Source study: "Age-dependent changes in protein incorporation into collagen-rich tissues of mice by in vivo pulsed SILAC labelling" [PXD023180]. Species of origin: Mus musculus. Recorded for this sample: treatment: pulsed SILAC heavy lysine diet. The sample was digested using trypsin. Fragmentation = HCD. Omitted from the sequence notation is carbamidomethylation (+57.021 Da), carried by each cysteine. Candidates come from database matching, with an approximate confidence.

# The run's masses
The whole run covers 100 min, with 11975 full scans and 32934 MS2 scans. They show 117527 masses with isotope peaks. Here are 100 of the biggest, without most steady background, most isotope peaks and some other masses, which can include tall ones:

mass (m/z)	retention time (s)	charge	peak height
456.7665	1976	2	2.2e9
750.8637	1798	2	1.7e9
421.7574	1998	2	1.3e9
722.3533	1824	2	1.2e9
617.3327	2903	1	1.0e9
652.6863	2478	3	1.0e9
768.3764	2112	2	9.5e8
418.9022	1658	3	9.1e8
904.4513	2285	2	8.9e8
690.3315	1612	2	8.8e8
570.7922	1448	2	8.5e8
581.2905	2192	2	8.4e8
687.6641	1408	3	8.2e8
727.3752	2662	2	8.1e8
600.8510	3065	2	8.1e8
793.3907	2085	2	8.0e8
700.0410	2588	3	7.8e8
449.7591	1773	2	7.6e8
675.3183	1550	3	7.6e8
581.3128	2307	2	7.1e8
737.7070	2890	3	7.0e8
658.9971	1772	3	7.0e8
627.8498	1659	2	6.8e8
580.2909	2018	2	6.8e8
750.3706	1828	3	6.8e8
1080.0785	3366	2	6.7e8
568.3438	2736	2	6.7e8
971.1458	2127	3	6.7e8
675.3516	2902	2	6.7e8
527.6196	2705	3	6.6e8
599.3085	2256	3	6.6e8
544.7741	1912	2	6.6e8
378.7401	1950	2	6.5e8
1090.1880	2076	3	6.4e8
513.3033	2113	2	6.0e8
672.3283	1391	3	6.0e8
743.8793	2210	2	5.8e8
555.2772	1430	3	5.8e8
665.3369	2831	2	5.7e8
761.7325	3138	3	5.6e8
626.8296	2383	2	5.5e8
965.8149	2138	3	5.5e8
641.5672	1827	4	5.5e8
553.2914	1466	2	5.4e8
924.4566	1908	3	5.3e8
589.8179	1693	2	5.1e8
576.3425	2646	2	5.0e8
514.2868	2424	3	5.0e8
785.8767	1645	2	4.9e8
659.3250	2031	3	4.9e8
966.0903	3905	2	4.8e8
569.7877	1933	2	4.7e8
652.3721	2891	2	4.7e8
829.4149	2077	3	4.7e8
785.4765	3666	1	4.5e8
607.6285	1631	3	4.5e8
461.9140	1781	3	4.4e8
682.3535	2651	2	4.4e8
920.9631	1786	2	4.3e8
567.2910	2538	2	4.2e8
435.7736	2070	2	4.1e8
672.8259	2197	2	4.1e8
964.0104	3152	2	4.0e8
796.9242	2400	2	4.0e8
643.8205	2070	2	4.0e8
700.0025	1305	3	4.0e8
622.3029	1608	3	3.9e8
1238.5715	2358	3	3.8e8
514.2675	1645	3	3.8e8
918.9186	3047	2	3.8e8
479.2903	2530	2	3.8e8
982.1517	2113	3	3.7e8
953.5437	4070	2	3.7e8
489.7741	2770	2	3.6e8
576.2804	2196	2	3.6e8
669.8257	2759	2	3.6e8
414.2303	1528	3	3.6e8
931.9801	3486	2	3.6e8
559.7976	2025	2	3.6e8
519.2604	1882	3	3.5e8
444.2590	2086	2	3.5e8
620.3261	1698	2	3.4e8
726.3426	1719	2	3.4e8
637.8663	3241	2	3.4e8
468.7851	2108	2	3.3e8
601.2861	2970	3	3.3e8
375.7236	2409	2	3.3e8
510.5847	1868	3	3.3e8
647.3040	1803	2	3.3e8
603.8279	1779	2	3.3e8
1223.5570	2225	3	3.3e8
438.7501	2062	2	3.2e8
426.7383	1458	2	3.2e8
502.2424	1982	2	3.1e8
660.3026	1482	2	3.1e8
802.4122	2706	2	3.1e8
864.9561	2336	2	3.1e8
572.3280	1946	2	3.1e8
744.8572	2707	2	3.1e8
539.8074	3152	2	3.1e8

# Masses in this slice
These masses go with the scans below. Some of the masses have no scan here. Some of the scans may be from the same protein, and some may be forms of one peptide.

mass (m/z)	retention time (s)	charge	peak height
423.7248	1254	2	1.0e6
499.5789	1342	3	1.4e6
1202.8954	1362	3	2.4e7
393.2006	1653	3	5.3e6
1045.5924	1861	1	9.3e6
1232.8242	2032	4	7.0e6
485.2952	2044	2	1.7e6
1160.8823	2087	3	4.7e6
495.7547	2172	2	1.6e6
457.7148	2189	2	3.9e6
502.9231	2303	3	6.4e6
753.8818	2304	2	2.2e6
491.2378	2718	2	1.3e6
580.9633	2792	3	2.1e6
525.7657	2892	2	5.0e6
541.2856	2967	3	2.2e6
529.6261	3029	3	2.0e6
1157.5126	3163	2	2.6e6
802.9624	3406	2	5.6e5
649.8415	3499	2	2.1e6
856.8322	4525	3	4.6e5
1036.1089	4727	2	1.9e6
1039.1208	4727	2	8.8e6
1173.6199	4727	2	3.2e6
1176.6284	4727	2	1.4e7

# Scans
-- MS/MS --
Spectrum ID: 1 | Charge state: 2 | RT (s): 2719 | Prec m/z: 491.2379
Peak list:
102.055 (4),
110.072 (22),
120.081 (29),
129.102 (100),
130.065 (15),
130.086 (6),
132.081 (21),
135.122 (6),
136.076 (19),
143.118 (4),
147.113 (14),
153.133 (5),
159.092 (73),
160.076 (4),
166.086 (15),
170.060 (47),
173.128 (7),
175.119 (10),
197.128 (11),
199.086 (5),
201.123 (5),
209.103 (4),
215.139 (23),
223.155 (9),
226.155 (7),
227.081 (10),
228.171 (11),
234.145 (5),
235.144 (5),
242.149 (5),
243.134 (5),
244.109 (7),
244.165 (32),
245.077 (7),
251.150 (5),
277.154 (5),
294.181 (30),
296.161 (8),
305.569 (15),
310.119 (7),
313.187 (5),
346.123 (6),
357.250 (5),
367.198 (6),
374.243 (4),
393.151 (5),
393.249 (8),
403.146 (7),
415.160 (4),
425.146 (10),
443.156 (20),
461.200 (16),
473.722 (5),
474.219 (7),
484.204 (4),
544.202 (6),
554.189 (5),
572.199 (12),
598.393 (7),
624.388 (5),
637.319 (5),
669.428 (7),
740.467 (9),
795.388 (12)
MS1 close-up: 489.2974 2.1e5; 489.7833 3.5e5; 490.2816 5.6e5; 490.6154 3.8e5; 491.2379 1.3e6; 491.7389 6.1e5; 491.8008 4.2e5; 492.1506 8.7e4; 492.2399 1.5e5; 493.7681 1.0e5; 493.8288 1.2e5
Sequences that fit:
  WGTDEVKF [95%]
From: Annexin A4 (Anxa4, P97429)
Labelled peaks: 166.09 y1; 294.18 y2; 393.25 y3; 637.32 y5; 795.39 y7; 244.11 b2; 277.15 y2-NH3; 346.12 internal TDE; 403.15 internal GTDE; 102.06 imm(E); 120.08 imm(F); 159.09 imm(W)

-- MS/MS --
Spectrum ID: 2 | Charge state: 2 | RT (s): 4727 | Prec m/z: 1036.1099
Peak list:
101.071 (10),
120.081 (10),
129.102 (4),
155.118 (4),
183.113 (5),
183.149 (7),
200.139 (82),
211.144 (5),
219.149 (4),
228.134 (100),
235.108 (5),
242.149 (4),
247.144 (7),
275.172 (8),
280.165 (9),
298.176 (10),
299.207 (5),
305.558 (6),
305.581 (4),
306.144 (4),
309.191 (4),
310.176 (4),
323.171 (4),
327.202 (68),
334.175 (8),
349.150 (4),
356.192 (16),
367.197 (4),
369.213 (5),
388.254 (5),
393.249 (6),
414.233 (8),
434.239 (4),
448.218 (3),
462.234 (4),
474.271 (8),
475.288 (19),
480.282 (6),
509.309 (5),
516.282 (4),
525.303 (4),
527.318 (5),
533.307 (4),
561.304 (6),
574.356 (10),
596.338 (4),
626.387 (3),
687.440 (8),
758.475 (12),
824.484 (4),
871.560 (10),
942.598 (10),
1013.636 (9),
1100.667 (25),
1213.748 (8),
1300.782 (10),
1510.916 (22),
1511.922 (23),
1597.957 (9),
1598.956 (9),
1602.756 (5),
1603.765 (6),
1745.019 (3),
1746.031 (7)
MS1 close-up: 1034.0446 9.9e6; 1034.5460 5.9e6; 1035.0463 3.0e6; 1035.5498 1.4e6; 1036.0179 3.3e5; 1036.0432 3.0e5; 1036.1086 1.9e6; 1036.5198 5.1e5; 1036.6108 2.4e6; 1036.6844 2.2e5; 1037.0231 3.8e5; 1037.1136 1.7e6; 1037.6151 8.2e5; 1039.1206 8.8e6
Sequences that fit:
  NIVFSPLSISAALALVSLGAK [85%]
  NIVFSPLSISAALAIVSLGAK [15%]
I/L variants: identical fragment masses.
From: Serine (or cysteine) peptidase inhibitor, clade A, member 3K (Serpina3k, A0A0R4J0I1) (or a close relative)
Labelled peaks for the leading candidate: 275.17 y3; 388.25 y4; 475.29 y5; 574.36 y6; 687.44 y7; 758.48 y8; 871.56 y9; 942.60 y10; 1013.64 y11; 1100.67 y12; 1213.75 y13; 1300.78 y14; 1510.92 y16; 1597.96 y17; 1745.02 y18; 228.13 b2; 327.20 b3; 474.27 b4; 561.30 b5; 129.10 y1-H2O; 309.19 b3-H2O; 310.18 b3-NH3; 200.14 a2; 299.21 a3; 533.31 a5; 183.15 internal PL-CO; 211.14 internal PL; 219.15 internal VF-CO; 235.11 internal FS; 242.15 internal LGA; 247.14 internal VF; 280.17 internal SPL-H2O; 298.18 internal SPL; 334.18 internal VFS; 120.08 imm(F); 1511.92 y16 iso1; 1598.96 y17 iso1; 1746.03 y18 iso1

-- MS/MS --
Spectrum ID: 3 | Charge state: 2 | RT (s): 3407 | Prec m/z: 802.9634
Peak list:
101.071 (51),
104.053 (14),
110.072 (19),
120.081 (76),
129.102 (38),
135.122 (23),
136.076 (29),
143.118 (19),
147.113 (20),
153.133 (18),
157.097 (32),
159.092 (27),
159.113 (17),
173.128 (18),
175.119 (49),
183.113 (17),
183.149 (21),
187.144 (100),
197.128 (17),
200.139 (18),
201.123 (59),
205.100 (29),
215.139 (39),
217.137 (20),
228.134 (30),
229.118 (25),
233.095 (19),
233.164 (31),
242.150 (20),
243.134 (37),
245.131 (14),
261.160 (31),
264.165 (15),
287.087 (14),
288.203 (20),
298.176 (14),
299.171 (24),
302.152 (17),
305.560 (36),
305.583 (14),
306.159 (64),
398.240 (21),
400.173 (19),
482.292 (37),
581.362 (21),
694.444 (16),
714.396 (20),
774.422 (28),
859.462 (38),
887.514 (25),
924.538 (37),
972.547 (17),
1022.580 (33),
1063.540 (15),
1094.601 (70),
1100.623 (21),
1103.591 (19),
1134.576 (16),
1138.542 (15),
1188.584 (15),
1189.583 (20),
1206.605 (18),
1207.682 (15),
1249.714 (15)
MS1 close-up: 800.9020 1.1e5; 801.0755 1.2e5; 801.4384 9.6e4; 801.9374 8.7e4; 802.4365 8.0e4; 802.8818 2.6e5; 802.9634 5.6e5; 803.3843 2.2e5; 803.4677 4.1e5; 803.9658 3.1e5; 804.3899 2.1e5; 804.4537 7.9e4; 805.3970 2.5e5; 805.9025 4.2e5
Sequences that fit:
  VGIQLPEVELSVSTK(+6.02) [45%]
  another sequence or form [55%]
From: AHNAK nucleoprotein (Ahnak, E9Q616), if the peptide is right
Labelled peaks: 153.13 y1; 1094.60 y10; 1207.68 y11; 157.10 b2; 398.24 b4; 135.12 y1-H2O; 129.10 a2; 101.07 imm(Q)

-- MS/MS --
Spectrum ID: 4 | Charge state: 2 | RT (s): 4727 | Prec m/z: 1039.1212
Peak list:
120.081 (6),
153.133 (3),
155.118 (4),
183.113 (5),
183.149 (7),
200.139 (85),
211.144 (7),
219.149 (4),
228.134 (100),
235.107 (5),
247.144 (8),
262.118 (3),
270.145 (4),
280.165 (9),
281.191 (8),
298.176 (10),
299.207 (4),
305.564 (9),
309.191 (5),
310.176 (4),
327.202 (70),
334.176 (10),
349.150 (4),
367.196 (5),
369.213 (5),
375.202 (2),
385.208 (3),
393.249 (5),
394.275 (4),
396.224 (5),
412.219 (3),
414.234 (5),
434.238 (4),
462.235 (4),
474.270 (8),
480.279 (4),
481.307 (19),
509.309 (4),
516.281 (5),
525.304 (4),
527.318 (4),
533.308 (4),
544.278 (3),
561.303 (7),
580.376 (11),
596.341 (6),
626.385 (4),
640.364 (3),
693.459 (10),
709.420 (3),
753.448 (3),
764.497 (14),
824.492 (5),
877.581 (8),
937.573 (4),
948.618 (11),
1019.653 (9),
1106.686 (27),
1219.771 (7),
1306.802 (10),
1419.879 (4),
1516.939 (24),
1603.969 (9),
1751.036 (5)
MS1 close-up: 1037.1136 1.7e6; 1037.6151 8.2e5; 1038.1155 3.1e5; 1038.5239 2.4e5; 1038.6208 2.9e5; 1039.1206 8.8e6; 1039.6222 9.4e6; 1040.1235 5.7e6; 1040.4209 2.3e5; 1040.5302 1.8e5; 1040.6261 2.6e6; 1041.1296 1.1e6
Against scan 2, the neutral mass is about 6.02 Da heavier. Shared peaks include that scan's b2, b3, b4 and b5. Shifted by that mass: that scan's y3 to 281.19, y4 to 394.28, y5 to 481.31, y6 to 580.38, y7 to 693.46.
Sequences that fit:
  NIVFSPLSISAALALVSLGAK(+6.02) [99%]
From: Serine (or cysteine) peptidase inhibitor, clade A, member 3K (Serpina3k, A0A0R4J0I1) (or a close relative)
Labelled peaks: 153.13 y1; 281.19 y3; 394.28 y4; 481.31 y5; 580.38 y6; 693.46 y7; 764.50 y8; 877.58 y9; 948.62 y10; 1019.65 y11; 1106.69 y12; 1219.77 y13; 1306.80 y14; 1419.88 y15; 1516.94 y16; 1603.97 y17; 1751.04 y18; 228.13 b2; 327.20 b3; 474.27 b4; 561.30 b5; 309.19 b3-H2O; 310.18 b3-NH3; 544.28 b5-NH3; 200.14 a2; 299.21 a3; 533.31 a5; 183.15 internal PL-CO; 211.14 internal PL; 219.15 internal VF-CO; 235.11 internal FS; 247.14 internal VF; 280.17 internal SPL-H2O; 298.18 internal SPL; 334.18 internal VFS; 385.21 internal SPLS; 120.08 imm(F)

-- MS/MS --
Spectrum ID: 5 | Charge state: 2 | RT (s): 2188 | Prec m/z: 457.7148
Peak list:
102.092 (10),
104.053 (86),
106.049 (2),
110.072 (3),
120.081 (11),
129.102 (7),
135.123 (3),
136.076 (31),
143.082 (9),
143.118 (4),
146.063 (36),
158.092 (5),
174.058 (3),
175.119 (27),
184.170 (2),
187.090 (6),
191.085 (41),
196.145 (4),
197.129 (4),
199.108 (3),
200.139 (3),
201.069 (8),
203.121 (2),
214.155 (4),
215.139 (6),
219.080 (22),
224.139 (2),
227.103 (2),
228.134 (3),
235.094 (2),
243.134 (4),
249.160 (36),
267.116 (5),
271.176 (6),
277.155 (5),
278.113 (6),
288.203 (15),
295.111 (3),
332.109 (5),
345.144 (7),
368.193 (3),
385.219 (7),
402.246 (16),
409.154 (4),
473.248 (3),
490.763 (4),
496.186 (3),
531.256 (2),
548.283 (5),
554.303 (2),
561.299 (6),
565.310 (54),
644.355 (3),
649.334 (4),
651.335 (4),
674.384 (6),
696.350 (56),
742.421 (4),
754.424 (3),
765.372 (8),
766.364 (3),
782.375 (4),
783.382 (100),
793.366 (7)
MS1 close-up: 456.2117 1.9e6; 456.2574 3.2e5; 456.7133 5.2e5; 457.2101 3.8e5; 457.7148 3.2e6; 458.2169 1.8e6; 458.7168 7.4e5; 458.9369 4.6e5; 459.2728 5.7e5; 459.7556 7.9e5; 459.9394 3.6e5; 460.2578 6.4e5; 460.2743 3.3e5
Sequences that fit:
  MSMYNLR [99%]
From: Protein-lysine 6-oxidase (Lox, P28301)
Labelled peaks: 175.12 y1; 288.20 y2; 402.25 y3; 565.31 y4; 696.35 y5; 783.38 y6; 219.08 b2; 158.09 y1-NH3; 271.18 y2-NH3; 385.22 y3-NH3; 548.28 y4-NH3; 765.37 y6-H2O; 201.07 b2-H2O; 332.11 b3-H2O; 191.09 a2; 200.14 internal NL-CO; 228.13 internal NL; 267.12 internal MY-CO; 278.11 internal YN; 295.11 internal MY; 409.15 internal MYN; 496.19 internal SMYN; 104.05 imm(M); 136.08 imm(Y)

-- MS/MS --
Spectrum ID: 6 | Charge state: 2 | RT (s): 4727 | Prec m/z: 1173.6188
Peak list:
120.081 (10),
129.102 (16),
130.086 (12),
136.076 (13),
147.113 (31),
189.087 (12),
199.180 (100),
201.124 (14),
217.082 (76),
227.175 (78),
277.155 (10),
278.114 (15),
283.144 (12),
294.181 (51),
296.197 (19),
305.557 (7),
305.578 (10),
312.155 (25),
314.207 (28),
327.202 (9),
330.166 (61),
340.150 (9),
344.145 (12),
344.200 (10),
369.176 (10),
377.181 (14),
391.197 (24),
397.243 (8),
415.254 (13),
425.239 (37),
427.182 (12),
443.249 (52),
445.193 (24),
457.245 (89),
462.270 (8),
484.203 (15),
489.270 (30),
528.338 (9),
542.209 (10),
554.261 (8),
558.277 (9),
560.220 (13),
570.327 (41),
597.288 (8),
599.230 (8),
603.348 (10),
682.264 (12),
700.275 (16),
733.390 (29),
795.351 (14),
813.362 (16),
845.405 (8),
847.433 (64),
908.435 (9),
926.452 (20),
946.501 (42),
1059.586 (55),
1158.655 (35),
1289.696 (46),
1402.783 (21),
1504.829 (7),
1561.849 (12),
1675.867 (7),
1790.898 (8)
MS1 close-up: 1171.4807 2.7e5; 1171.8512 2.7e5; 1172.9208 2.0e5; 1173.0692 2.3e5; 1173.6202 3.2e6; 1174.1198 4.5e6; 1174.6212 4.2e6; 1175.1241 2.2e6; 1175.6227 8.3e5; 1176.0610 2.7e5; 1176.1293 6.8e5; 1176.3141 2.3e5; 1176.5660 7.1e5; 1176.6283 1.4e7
Sequences that fit:
  LISELDDGTLMVLVNYIYFK [99%]
From: Serine (or cysteine) peptidase inhibitor, clade A, member 3K (Serpina3k, A0A0R4J0I1)
Labelled peaks: 147.11 y1; 294.18 y2; 457.25 y3; 570.33 y4; 733.39 y5; 847.43 y6; 946.50 y7; 1059.59 y8; 1158.66 y9; 1289.70 y10; 1402.78 y11; 1675.87 y14; 1790.90 y15; 227.18 b2; 314.21 b3; 443.25 b4; 129.10 y1-H2O; 130.09 y1-NH3; 277.16 y2-NH3; 296.20 b3-H2O; 425.24 b4-H2O; 926.45 b9-H2O; 199.18 a2; 415.25 a4; 189.09 internal SE-CO; 201.12 internal IS; 217.08 internal SE; 278.11 internal NY; 312.16 internal ISE-H2O; 327.20 internal LVN; 330.17 internal ISE; 344.15 internal LDD; 344.20 internal LMV; 377.18 internal VNY; 391.20 internal NYI; 445.19 internal SELD; 554.26 internal NYIY; 120.08 imm(F); 136.08 imm(Y)

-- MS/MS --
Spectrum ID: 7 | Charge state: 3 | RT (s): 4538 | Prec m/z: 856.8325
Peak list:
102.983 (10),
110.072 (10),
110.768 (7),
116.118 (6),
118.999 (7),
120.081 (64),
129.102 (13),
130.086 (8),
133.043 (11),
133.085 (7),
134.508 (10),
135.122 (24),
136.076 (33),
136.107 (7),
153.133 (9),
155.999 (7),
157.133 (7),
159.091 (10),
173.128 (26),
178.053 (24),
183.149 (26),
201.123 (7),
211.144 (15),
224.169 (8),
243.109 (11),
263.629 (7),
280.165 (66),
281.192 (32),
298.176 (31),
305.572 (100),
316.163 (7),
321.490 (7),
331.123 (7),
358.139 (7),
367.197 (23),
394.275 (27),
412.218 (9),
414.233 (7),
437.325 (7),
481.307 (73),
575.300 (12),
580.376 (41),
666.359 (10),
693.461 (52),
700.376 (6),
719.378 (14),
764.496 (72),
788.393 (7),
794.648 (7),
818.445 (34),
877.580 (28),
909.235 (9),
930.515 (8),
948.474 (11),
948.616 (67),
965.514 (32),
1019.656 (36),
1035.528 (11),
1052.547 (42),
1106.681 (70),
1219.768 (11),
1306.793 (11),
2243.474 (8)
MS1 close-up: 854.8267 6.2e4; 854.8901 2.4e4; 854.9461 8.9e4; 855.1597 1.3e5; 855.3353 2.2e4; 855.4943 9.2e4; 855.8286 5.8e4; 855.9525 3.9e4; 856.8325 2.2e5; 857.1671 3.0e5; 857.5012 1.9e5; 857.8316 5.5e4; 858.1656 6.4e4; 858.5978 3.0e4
Compared with scan 4, the neutral mass is about 491.25 Da heavier. Shared peaks include that scan's y7, y8, y9, y10, y11, y12, y13 and y14. Moved by the same mass: that scan's b2 to 719.38 (b6 here), b3 to 818.45 (b7 here), b4 to 965.51 (b8 here), b5 to 1052.55 (b9 here).
Sequences that fit:
  NQDK(+6.02)NIVFSPLSISAALALVSLGAK(+6.02) [99%]
From: Serine (or cysteine) peptidase inhibitor, clade A, member 3K (Serpina3k, A0A0R4J0I1)
Labelled peaks: 153.13 y1; 224.17 y2; 281.19 y3; 394.28 y4; 481.31 y5; 580.38 y6; 693.46 y7; 764.50 y8; 877.58 y9; 948.62 y10; 1019.66 y11; 1106.68 y12; 1219.77 y13; 1306.79 y14; 243.11 b2; 358.14 b3; 719.38 b6; 818.45 b7; 965.51 b8; 1052.55 b9; 575.30 b10++; 135.12 y1-H2O; 136.11 y1-NH3; 1035.53 b9-NH3; 666.36 b12-H2O++; 173.13 internal LS-CO; 183.15 internal PL-CO; 201.12 internal LS; 211.14 internal PL; 280.17 internal SPL-H2O; 298.18 internal SPL; 120.08 imm(F)

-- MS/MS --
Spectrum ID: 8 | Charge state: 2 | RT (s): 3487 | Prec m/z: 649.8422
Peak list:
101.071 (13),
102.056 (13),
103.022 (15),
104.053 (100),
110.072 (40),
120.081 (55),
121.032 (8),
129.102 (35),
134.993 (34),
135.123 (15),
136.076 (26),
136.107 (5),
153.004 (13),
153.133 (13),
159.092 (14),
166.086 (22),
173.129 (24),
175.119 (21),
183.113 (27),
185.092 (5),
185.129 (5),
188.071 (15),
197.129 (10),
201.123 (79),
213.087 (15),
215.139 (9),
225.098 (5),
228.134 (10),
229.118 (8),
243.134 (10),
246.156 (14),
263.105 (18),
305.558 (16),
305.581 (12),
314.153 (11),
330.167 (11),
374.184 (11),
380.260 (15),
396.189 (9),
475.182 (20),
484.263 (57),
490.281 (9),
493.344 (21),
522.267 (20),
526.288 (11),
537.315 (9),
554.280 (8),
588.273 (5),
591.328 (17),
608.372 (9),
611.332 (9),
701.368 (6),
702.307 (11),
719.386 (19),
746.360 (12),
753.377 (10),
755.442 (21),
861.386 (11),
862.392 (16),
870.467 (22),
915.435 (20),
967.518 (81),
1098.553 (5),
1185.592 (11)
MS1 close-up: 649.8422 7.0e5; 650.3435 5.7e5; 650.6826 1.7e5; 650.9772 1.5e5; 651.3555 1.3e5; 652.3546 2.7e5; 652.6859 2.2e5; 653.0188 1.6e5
Sequences that fit:
  ISMPDFDLNLK(+6.02) [99%]
From: AHNAK nucleoprotein (Ahnak, E9Q616)
Labelled peaks: 153.13 y1; 380.26 y3; 493.34 y4; 608.37 y5; 755.44 y6; 870.47 y7; 967.52 y8; 484.26 y8++; 1098.55 y9; 1185.59 y10; 201.12 b2; 135.12 y1-H2O; 136.11 y1-NH3; 183.11 b2-H2O; 314.15 b3-H2O; 173.13 a2; 185.09 internal PD-CO; 213.09 internal PD; 228.13 internal LN; 229.12 internal DL; 263.11 internal DF; 475.18 internal PDFD; 702.31 internal PDFDLN; 104.05 imm(M); 120.08 imm(F)

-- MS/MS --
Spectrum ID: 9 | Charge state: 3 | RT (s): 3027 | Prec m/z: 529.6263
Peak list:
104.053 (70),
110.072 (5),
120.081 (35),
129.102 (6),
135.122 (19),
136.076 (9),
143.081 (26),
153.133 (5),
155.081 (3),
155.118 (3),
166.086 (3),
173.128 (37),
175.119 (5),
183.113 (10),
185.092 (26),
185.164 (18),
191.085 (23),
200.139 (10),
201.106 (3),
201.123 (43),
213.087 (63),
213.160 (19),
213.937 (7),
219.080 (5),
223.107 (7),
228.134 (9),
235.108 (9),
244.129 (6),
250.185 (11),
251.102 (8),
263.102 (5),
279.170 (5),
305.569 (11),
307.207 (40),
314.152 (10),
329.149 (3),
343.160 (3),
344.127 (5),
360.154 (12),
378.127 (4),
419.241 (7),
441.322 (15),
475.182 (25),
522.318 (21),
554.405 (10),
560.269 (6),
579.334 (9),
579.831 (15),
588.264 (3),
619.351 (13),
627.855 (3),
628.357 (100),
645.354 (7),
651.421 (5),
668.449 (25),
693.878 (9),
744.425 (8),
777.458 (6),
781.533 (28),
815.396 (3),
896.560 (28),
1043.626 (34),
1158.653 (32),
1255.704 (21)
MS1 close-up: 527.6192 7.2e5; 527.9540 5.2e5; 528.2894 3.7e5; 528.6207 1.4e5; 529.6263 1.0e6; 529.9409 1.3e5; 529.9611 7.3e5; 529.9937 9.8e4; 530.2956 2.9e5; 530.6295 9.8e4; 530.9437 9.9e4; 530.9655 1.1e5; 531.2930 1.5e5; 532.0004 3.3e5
Against scan 8, the neutral mass is about 288.19 Da heavier. Recurring here: that scan's b2 and y1. Moved by the same mass: scan 8's y3 to 668.45 (y6 here), y4 to 781.53 (y7 here), y5 to 896.56 (y8 here), y6 to 1043.63 (y9 here), y7 to 1158.65 (y10 here).
Sequences that fit:
  ISMPDFDLNLK(+6.02)GPK(+6.02) [99%]
From: AHNAK nucleoprotein (Ahnak, E9Q616)
Labelled peaks: 153.13 y1; 250.19 y2; 307.21 y3; 441.32 y4; 554.41 y5; 668.45 y6; 781.53 y7; 896.56 y8; 1043.63 y9; 522.32 y9++; 1158.65 y10; 579.83 y10++; 1255.70 y11; 628.36 y11++; 419.24 y11+++; 693.88 y12++; 201.12 b2; 135.12 y1-H2O; 651.42 y6-NH3; 619.35 y11-H2O++; 183.11 b2-H2O; 314.15 b3-H2O; 173.13 a2; 155.08 internal GP; 185.09 internal PD-CO; 191.09 internal SM-CO; 200.14 internal LN-CO; 213.09 internal PD; 219.08 internal SM; 228.13 internal LN; 235.11 internal DF-CO; 263.10 internal DF; 343.16 internal DLN; 344.13 internal MPD; 360.15 internal PDF; 378.13 internal DFD; 475.18 internal PDFD; 588.26 internal PDFDL; 104.05 imm(M); 120.08 imm(F)

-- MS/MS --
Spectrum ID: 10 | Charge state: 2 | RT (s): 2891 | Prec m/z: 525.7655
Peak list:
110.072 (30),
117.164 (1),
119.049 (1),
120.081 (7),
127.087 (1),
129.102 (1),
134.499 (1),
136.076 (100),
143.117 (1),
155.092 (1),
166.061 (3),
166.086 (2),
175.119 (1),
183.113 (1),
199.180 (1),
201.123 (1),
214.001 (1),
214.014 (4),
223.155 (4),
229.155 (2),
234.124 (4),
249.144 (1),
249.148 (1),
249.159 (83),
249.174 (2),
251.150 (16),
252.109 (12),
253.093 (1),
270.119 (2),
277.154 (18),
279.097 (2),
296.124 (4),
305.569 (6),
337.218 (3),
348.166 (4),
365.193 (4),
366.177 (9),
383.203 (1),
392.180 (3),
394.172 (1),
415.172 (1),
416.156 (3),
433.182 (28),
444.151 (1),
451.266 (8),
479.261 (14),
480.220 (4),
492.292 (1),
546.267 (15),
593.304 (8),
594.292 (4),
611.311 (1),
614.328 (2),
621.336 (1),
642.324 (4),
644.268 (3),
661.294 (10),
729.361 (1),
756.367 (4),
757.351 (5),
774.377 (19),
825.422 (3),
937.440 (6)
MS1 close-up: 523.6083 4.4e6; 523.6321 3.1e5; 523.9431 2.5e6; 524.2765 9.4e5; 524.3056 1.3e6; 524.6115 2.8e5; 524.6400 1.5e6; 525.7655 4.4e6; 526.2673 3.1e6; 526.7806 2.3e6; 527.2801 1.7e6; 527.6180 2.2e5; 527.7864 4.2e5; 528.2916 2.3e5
Sequences that fit:
  LYLDIHNY [99%]
From: 4Cytl1 protein (Cytl1, Q0VG51)
Labelled peaks: 296.12 y2; 433.18 y3; 546.27 y4; 661.29 y5; 774.38 y6; 937.44 y7; 277.15 b2; 279.10 y2-NH3; 415.17 y3-H2O; 416.16 y3-NH3; 644.27 y5-NH3; 756.37 y6-H2O; 757.35 y6-NH3; 249.16 a2; 223.16 internal IH-CO; 251.15 internal IH; 252.11 internal HN; 365.19 internal IHN; 366.18 internal DIH; 392.18 internal YLD; 479.26 internal LDIH; 480.22 internal DIHN; 110.07 imm(H); 136.08 imm(Y)

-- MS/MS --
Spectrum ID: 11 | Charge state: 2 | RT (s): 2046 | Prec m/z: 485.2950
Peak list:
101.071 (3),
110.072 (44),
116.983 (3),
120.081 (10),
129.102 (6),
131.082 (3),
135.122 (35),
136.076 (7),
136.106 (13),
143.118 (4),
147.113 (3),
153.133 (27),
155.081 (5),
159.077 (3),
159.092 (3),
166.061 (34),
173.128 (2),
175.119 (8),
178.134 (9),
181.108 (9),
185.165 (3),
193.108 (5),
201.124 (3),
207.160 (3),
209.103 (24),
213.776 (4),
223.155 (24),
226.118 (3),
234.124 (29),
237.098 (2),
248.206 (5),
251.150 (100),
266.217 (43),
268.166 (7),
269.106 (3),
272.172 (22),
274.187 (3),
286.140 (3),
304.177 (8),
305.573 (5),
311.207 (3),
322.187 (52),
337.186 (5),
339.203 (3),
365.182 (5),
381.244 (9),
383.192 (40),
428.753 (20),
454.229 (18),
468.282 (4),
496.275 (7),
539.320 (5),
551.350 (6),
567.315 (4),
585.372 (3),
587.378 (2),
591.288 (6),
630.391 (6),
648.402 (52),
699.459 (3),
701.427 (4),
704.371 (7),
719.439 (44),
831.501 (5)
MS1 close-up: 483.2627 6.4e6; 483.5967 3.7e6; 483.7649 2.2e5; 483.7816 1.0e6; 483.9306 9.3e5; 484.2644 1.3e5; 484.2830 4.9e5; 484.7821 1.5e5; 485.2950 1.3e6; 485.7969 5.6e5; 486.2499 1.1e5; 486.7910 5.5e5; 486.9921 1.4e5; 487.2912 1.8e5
Sequences that fit:
  LHAPGLDLK(+6.02) [99%]
From: AHNAK nucleoprotein (Ahnak, E9Q616)
Labelled peaks: 153.13 y1; 266.22 y2; 381.24 y3; 551.35 y5; 648.40 y6; 719.44 y7; 428.75 y8++; 251.15 b2; 322.19 b3; 704.37 b7; 135.12 y1-H2O; 136.11 y1-NH3; 248.21 y2-H2O; 630.39 y6-H2O; 701.43 y7-H2O; 304.18 b3-H2O; 223.16 a2; 155.08 internal PG; 181.11 internal HA-CO; 209.10 internal HA; 226.12 internal APG; 268.17 internal PGL; 286.14 internal GLD; 339.20 internal APGL; 383.19 internal PGLD; 496.28 internal PGLDL; 110.07 imm(H)

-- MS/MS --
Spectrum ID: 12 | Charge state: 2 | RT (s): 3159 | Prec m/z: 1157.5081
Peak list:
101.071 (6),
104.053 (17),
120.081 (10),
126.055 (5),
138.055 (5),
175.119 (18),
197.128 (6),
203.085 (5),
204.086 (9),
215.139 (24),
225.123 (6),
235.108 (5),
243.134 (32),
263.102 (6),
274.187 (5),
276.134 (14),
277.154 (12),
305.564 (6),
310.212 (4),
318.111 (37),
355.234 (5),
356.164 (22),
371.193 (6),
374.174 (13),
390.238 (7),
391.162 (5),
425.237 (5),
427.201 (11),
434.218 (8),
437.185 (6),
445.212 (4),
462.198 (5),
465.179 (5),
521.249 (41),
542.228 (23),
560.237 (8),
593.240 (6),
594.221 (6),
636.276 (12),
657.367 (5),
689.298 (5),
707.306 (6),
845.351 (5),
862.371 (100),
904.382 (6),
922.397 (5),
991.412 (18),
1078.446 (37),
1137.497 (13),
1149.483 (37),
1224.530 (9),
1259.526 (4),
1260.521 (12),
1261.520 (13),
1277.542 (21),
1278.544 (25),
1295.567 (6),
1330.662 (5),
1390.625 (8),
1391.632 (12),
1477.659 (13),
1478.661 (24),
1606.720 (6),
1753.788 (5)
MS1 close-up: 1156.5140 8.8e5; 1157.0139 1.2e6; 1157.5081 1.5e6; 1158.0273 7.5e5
Sequences that fit:
  EIMADFQSLQASEPEDSCVR isolated at M+2 [65%]
  EIMADFQ(+0.98)SLQASEPEDSCVR isolated at M+1 [20%]
  another sequence or form [15%]
A deamidated peptide is hard to tell from a heavier isotope of the unmodified one.
From: 4Cytl1 protein (Cytl1, Q0VG51)
Labelled peaks for the leading candidate: 175.12 y1; 274.19 y2; 434.22 y3; 521.25 y4; 636.28 y5; 862.37 y7; 991.41 y8; 1078.45 y9; 1149.48 y10; 1277.54 y11; 1390.63 y12; 1477.66 y13; 243.13 b2; 374.17 b3; 445.21 b4; 560.24 b5; 707.31 b6; 922.40 b8; 845.35 y7-NH3; 1259.53 y11-H2O; 1260.52 y11-NH3; 225.12 b2-H2O; 356.16 b3-H2O; 427.20 b4-H2O; 542.23 b5-H2O; 689.30 b6-H2O; 904.38 b8-H2O; 215.14 a2; 203.09 internal MA; 235.11 internal DF-CO; 263.10 internal DF; 276.13 internal FQ; 318.11 internal MAD; 391.16 internal DFQ; 462.20 internal ADFQ; 465.18 internal MADF; 101.07 imm(Q); 104.05 imm(M); 120.08 imm(F); 1261.52 y11-NH3 iso1; 1278.54 y11 iso1; 1391.63 y12 iso1; 1478.66 y13 iso1

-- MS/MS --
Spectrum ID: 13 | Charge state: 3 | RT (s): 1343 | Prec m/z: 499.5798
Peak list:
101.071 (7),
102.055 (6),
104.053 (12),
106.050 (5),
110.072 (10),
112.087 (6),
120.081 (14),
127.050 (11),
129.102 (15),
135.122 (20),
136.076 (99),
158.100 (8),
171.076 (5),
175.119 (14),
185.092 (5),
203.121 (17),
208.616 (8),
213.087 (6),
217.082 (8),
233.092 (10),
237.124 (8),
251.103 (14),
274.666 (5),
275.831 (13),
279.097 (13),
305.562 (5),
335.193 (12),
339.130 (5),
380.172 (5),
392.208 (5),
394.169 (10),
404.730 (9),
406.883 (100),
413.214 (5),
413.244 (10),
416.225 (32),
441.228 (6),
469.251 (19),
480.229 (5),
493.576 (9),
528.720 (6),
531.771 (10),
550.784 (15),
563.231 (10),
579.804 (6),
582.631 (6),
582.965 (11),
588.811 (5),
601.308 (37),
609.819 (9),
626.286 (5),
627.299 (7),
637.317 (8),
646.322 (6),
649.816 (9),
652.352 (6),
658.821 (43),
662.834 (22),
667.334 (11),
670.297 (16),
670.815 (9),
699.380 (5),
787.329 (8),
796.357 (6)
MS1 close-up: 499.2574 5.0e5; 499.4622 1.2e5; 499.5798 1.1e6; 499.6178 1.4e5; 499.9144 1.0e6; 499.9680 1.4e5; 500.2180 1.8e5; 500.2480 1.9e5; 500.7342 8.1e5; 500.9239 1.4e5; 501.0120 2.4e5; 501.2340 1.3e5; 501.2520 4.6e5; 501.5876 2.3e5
Sequences that fit:
  YDTYERPRPGSR [99%]
From: Protein-lysine 6-oxidase (Lox, P28301)
Labelled peaks: 175.12 y1; 416.23 y4; 208.62 y4++; 335.19 y6++; 413.24 y7++; 609.82 y10++; 406.88 y10+++; 667.33 y11++; 279.10 b2; 652.35 y6-NH3; 404.73 y7-NH3++; 469.25 y8-NH3++; 550.78 y9-NH3++; 601.31 y10-NH3++; 658.82 y11-NH3++; 251.10 a2; 493.58 precursor-H2O+++; 217.08 internal DT; 102.06 imm(E); 112.09 imm(R-NH3); 136.08 imm(Y)

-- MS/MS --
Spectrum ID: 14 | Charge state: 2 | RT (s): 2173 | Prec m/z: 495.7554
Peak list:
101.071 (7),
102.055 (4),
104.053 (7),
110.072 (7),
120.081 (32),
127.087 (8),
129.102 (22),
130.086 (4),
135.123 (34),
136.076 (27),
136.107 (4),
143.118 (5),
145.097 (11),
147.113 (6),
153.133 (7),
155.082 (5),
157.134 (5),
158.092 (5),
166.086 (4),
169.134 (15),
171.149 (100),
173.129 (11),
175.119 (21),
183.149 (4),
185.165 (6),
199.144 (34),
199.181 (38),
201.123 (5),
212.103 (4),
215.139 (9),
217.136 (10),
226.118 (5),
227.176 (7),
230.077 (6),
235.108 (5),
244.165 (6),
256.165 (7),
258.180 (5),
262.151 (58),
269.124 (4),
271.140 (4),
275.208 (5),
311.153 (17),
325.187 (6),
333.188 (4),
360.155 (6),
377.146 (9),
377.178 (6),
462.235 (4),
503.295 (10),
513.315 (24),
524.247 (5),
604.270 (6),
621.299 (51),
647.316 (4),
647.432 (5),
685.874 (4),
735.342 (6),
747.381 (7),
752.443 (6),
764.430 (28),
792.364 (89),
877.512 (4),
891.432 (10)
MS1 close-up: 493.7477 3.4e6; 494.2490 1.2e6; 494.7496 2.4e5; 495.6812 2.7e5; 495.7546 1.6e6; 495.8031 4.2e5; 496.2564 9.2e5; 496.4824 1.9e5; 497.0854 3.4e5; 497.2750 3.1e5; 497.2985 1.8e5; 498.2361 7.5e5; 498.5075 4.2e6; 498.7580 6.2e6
Sequences that fit:
  VVGNPFDSR [99%]
From: Aldehyde dehydrogenase, mitochondrial (Aldh2, P47738)
Labelled peaks: 175.12 y1; 262.15 y2; 377.18 y3; 524.25 y4; 621.30 y5; 311.15 y5++; 735.34 y6; 792.36 y7; 891.43 y8; 199.14 b2; 256.17 b3; 158.09 y1-NH3; 360.16 y3-NH3; 604.27 y5-NH3; 171.15 a2; 212.10 internal NP; 269.12 internal GNP; 271.14 internal VGN; 120.08 imm(F)

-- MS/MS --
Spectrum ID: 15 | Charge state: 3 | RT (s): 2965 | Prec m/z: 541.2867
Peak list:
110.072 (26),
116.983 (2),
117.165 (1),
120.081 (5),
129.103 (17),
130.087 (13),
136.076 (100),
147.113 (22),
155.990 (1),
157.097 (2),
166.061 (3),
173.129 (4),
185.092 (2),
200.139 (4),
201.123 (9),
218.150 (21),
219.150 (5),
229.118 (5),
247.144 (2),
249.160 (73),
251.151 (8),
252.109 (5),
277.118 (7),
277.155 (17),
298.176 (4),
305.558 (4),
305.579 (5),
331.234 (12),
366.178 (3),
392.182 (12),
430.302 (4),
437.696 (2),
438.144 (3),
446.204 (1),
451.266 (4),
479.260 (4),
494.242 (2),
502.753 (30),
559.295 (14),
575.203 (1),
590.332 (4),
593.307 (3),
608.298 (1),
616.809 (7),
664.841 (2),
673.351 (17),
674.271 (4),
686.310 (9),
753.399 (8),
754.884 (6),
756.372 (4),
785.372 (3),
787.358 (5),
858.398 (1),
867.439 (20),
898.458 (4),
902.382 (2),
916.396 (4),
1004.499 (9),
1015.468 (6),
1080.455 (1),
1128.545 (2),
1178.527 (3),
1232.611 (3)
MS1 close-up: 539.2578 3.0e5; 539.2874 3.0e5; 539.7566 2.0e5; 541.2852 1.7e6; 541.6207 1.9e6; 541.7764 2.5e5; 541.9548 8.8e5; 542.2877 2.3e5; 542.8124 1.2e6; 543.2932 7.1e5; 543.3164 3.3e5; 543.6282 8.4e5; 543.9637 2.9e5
Compared with scan 10, this peptide measures about 571.32 Da heavier. Recurring here: that scan's b2. Moved by the same mass: scan 10's y2 to 867.44 (y7 here), y3 to 1004.50 (y8 here), y5 to 1232.61 (y10 here).
Sequences that fit:
  LYLDIHNYCVLAK [99%]
From: 4Cytl1 protein (Cytl1, Q0VG51)
Labelled peaks: 147.11 y1; 218.15 y2; 331.23 y3; 430.30 y4; 590.33 y5; 753.40 y6; 867.44 y7; 1004.50 y8; 502.75 y8++; 559.30 y9++; 1232.61 y10; 616.81 y10++; 673.35 y11++; 754.88 y12++; 277.16 b2; 129.10 y1-H2O; 130.09 y1-NH3; 200.14 y2-H2O; 201.12 y2-NH3; 494.24 y8-NH3++; 608.30 y10-NH3++; 664.84 y11-NH3++; 249.16 a2; 229.12 internal LD; 251.15 internal IH; 252.11 internal HN; 366.18 internal DIH; 392.18 internal YLD; 438.14 internal NYC; 479.26 internal LDIH; 575.20 internal HNYC; 110.07 imm(H); 136.08 imm(Y)

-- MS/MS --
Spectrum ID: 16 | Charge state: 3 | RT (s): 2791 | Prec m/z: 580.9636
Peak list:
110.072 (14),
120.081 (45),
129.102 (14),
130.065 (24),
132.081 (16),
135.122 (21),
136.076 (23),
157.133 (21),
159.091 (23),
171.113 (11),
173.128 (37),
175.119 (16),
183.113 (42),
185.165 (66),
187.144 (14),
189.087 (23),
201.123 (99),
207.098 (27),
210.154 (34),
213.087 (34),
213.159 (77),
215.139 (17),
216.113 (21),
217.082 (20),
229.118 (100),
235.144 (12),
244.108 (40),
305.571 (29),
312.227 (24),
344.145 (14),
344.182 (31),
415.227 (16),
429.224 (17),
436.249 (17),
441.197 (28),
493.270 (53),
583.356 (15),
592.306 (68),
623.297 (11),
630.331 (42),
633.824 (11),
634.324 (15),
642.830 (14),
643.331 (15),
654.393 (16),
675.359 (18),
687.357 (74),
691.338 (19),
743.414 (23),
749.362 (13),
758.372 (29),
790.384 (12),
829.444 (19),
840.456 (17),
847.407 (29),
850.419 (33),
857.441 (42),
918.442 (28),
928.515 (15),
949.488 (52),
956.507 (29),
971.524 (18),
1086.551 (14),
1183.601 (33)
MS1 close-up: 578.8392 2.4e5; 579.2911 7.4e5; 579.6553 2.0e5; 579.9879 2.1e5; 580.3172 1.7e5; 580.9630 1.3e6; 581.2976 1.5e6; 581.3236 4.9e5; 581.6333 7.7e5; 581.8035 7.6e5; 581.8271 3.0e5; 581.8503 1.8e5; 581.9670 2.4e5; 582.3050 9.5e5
Sequences that fit:
  LDIDTPDIDIHGPEGK(+6.02) [99%]
From: AHNAK nucleoprotein (Ahnak, E9Q616)
Labelled peaks: 210.15 y2; 436.25 y4; 493.27 y5; 630.33 y6; 743.41 y7; 971.52 y9; 1086.55 y10; 1183.60 y11; 592.31 y11++; 642.83 y12++; 229.12 b2; 135.12 y1-H2O; 633.82 y12-H2O++; 691.34 y13-H2O++; 201.12 a2; 344.15 internal DID; 441.20 internal PDID; 110.07 imm(H); 634.32 y12-H2O++ iso1; 643.33 y12++ iso1

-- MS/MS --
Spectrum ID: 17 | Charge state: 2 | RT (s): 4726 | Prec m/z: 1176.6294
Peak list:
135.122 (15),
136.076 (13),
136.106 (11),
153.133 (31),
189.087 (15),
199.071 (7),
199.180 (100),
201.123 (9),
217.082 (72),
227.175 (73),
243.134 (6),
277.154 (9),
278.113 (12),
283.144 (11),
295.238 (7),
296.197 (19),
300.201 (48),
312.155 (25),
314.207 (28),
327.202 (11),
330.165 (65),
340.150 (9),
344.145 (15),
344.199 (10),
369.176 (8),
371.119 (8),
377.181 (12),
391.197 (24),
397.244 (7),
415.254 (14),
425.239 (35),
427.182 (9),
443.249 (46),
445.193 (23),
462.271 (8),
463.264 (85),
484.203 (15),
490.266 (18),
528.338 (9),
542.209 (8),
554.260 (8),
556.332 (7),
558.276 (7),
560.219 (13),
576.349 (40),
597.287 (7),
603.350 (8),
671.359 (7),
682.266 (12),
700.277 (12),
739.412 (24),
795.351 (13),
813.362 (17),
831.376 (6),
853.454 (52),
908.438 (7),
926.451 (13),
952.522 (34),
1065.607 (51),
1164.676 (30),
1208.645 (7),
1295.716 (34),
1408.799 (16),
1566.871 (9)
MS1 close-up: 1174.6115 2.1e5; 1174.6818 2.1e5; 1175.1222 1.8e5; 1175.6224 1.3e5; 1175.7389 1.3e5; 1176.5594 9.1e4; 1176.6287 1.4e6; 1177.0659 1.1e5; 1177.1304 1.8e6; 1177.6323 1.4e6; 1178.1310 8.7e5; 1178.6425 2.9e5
Compared with scan 6, this peptide measures about 6.02 Da heavier. Shared peaks include scan 6's b2, b3 and b4. Shifted by that mass: scan 6's y1 to 153.13, y2 to 300.20, y3 to 463.26, y4 to 576.35, y5 to 739.41.
Sequences that fit:
  LISELDDGTLMVLVNYIYFK(+6.02) [99%]
From: Serine (or cysteine) peptidase inhibitor, clade A, member 3K (Serpina3k, A0A0R4J0I1)
Labelled peaks: 153.13 y1; 300.20 y2; 463.26 y3; 576.35 y4; 739.41 y5; 853.45 y6; 952.52 y7; 1065.61 y8; 1164.68 y9; 1295.72 y10; 1408.80 y11; 1566.87 y13; 227.18 b2; 314.21 b3; 443.25 b4; 556.33 b5; 671.36 b6; 135.12 y1-H2O; 136.11 y1-NH3; 296.20 b3-H2O; 425.24 b4-H2O; 926.45 b9-H2O; 199.18 a2; 415.25 a4; 528.34 a5; 189.09 internal SE-CO; 199.07 internal SE-H2O; 201.12 internal IS; 217.08 internal SE; 243.13 internal EL; 277.15 internal YI; 278.11 internal NY; 312.16 internal ISE-H2O; 327.20 internal LVN; 330.17 internal ISE; 344.15 internal LDD; 344.20 internal LMV; 377.18 internal VNY; 391.20 internal NYI; 445.19 internal SELD; 490.27 internal LVNY; 554.26 internal NYIY; 136.08 imm(Y)

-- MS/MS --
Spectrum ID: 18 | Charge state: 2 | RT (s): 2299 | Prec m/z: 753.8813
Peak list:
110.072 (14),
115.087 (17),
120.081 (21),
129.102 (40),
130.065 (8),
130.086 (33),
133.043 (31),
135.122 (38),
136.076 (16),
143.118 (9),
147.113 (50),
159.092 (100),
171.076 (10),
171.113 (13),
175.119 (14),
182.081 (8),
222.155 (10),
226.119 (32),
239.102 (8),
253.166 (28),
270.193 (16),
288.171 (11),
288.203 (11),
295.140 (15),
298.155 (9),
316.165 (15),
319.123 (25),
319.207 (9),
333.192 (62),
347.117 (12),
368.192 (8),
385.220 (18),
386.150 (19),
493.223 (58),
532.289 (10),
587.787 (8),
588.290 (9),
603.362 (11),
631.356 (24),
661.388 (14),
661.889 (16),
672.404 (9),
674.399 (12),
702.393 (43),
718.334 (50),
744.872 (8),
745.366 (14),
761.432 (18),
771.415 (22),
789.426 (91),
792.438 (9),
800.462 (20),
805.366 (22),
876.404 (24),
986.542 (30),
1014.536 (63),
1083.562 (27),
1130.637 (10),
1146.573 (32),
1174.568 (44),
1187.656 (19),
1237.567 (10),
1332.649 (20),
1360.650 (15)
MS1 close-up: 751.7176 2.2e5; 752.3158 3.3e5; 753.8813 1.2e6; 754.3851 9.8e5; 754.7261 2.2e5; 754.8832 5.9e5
Sequences that fit:
  LRDFVASPQCWK [99%]
From: 4Cytl1 protein (Cytl1, Q0VG51)
Labelled peaks: 147.11 y1; 333.19 y2; 493.22 y3; 718.33 y5; 805.37 y6; 876.40 y7; 1237.57 y10; 270.19 b2; 385.22 b3; 532.29 b4; 631.36 b5; 702.39 b6; 789.43 b7; 1014.54 b9; 1174.57 b10; 587.79 b10++; 1360.65 b11; 129.10 y1-H2O; 130.09 y1-NH3; 316.17 y2-NH3; 253.17 b2-NH3; 368.19 b3-NH3; 771.42 b7-H2O; 603.36 a5; 674.40 a6; 761.43 a7; 986.54 a9; 1146.57 a10; 1332.65 a11; 744.87 precursor-H2O++; 745.37 precursor-NH3++; 143.12 internal VA-CO; 171.11 internal VA; 226.12 internal PQ; 319.12 internal CW-CO; 347.12 internal CW; 386.15 internal PQC; 120.08 imm(F); 133.04 imm(C(cam)); 159.09 imm(W); 588.29 b10++ iso1

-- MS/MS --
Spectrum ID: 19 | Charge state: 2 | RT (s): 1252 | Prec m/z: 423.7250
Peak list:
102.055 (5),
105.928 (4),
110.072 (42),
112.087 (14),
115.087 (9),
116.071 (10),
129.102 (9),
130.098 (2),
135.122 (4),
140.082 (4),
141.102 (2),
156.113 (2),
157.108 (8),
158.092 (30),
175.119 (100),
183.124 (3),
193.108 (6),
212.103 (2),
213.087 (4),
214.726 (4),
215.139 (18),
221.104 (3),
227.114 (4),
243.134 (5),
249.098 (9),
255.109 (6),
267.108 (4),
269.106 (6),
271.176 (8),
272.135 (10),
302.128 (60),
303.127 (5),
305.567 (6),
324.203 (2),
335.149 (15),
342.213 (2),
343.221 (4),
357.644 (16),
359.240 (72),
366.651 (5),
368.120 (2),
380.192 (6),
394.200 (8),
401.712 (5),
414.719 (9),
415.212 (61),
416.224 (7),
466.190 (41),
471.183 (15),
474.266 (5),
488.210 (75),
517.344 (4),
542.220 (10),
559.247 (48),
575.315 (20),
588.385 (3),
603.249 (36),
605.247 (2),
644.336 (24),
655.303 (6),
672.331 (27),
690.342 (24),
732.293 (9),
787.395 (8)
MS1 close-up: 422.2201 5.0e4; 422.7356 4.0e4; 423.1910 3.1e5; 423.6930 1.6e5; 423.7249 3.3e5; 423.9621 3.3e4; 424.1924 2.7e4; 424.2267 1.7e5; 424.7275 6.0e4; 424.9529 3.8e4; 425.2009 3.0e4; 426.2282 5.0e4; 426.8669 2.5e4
Sequences that fit:
  RSEDALR [99%]
From: CCR4-NOT transcription complex subunit 4 (Cnot4, Q8BT14)
Labelled peaks: 175.12 y1; 359.24 y3; 474.27 y4; 690.34 y6; 488.21 b4; 559.25 b5; 672.33 b6; 157.11 y1-H2O; 158.09 y1-NH3; 271.18 y2-NH3; 342.21 y3-NH3; 227.11 b2-NH3; 471.18 b4-NH3; 542.22 b5-NH3; 655.30 b6-NH3; 644.34 a6; 414.72 precursor-H2O++; 415.21 precursor-NH3++; 102.06 imm(E); 112.09 imm(R-NH3)

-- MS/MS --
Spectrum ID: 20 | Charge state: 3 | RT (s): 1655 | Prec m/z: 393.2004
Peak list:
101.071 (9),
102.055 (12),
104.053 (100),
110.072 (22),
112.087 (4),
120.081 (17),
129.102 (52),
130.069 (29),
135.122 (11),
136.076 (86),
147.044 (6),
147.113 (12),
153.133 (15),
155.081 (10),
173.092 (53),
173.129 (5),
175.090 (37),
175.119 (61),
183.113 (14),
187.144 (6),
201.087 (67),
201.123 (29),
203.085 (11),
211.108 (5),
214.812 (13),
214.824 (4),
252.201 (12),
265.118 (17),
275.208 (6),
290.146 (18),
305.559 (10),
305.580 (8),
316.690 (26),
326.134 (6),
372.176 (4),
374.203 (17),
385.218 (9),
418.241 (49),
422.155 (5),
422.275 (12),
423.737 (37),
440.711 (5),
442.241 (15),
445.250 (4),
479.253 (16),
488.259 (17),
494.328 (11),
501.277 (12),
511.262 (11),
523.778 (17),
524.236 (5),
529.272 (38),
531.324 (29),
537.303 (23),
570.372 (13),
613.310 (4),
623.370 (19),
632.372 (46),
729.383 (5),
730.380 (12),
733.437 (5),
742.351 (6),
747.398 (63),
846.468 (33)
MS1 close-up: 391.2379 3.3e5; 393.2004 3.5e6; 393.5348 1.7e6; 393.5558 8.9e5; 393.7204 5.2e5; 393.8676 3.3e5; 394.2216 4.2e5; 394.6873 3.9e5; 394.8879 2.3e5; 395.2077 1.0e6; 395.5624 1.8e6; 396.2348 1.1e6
Sequences that fit:
  MAEVDTLKDR [99%]
From: 4Cytl1 protein (Cytl1, Q0VG51)
Labelled peaks: 175.12 y1; 290.15 y2; 418.24 y3; 531.32 y4; 632.37 y5; 316.69 y5++; 747.40 y6; 374.20 y6++; 846.47 y7; 423.74 y7++; 488.26 y8++; 523.78 y9++; 203.09 b2; 729.38 y6-H2O; 479.25 y8-H2O++; 175.09 a2; 173.09 internal AE-CO; 201.09 internal AE; 102.06 imm(E); 104.05 imm(M); 112.09 imm(R-NH3)

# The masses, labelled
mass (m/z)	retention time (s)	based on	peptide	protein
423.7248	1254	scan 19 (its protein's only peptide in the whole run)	RSEDALR	Cnot4 (rests on one peptide)
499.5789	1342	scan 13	YDTYERPRPGSR	Lox
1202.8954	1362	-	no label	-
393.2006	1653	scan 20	MAEVDTLKDR	Cytl1
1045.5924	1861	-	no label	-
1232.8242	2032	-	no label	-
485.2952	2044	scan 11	LHAPGLDLK(+6.02)	Ahnak
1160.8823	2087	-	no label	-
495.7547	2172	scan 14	VVGNPFDSR	Aldh2
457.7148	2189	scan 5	MSMYNLR	Lox
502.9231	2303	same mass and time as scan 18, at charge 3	LRDFVASPQCWK	Cytl1
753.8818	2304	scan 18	LRDFVASPQCWK	Cytl1
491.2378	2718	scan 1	WGTDEVKF	Anxa4
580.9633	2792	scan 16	LDIDTPDIDIHGPEGK(+6.02)	Ahnak
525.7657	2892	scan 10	LYLDIHNY	Cytl1
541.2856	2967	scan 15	LYLDIHNYCVLAK	Cytl1
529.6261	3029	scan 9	ISMPDFDLNLK(+6.02)GPK(+6.02)	Ahnak
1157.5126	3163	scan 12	EIMADFQSLQASEPEDSCVR isolated at M+2 (uncertain)	Cytl1
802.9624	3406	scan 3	VGIQLPEVELSVSTK(+6.02) (only a guess)	Ahnak, if the peptide is right
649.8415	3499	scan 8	ISMPDFDLNLK(+6.02)	Ahnak
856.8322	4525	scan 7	NQDK(+6.02)NIVFSPLSISAALALVSLGAK(+6.02)	Serpina3k
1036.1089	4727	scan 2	NIVFSPLSISAALALVSLGAK	Serpina3k (or a close relative)
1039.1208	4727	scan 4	NIVFSPLSISAALALVSLGAK(+6.02)	Serpina3k (or a close relative)
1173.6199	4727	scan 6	LISELDDGTLMVLVNYIYFK	Serpina3k
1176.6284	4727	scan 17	LISELDDGTLMVLVNYIYFK(+6.02)	Serpina3k

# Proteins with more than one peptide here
- Scans 2, 4, 6, 7 and 17: 3 peptides of Serine (or cysteine) peptidase inhibitor, clade A, member 3K (Serpina3k, A0A0R4J0I1). These scans cover residues 67-91 and 194-213 of its 418 residues. 1 of the peptides could also come from a close relative.
- Scans 5 and 13: 2 peptides of Protein-lysine 6-oxidase (Lox, P28301). These scans cover residues 181-192 and 225-231 of its 411 residues.
- Scans 8, 9, 11 and 16: 4 peptides of AHNAK nucleoprotein (Ahnak, E9Q616). These scans cover residues 4237-4250, 4338-4353 and 5104-5112 of its 5656 residues. Scan 3 may belong here too.
- Scans 10, 12, 15, 18 and 20: 5 peptides of 4Cytl1 protein (Cytl1, Q0VG51). These scans cover residues 41-60 and 65-99 of its 140 residues.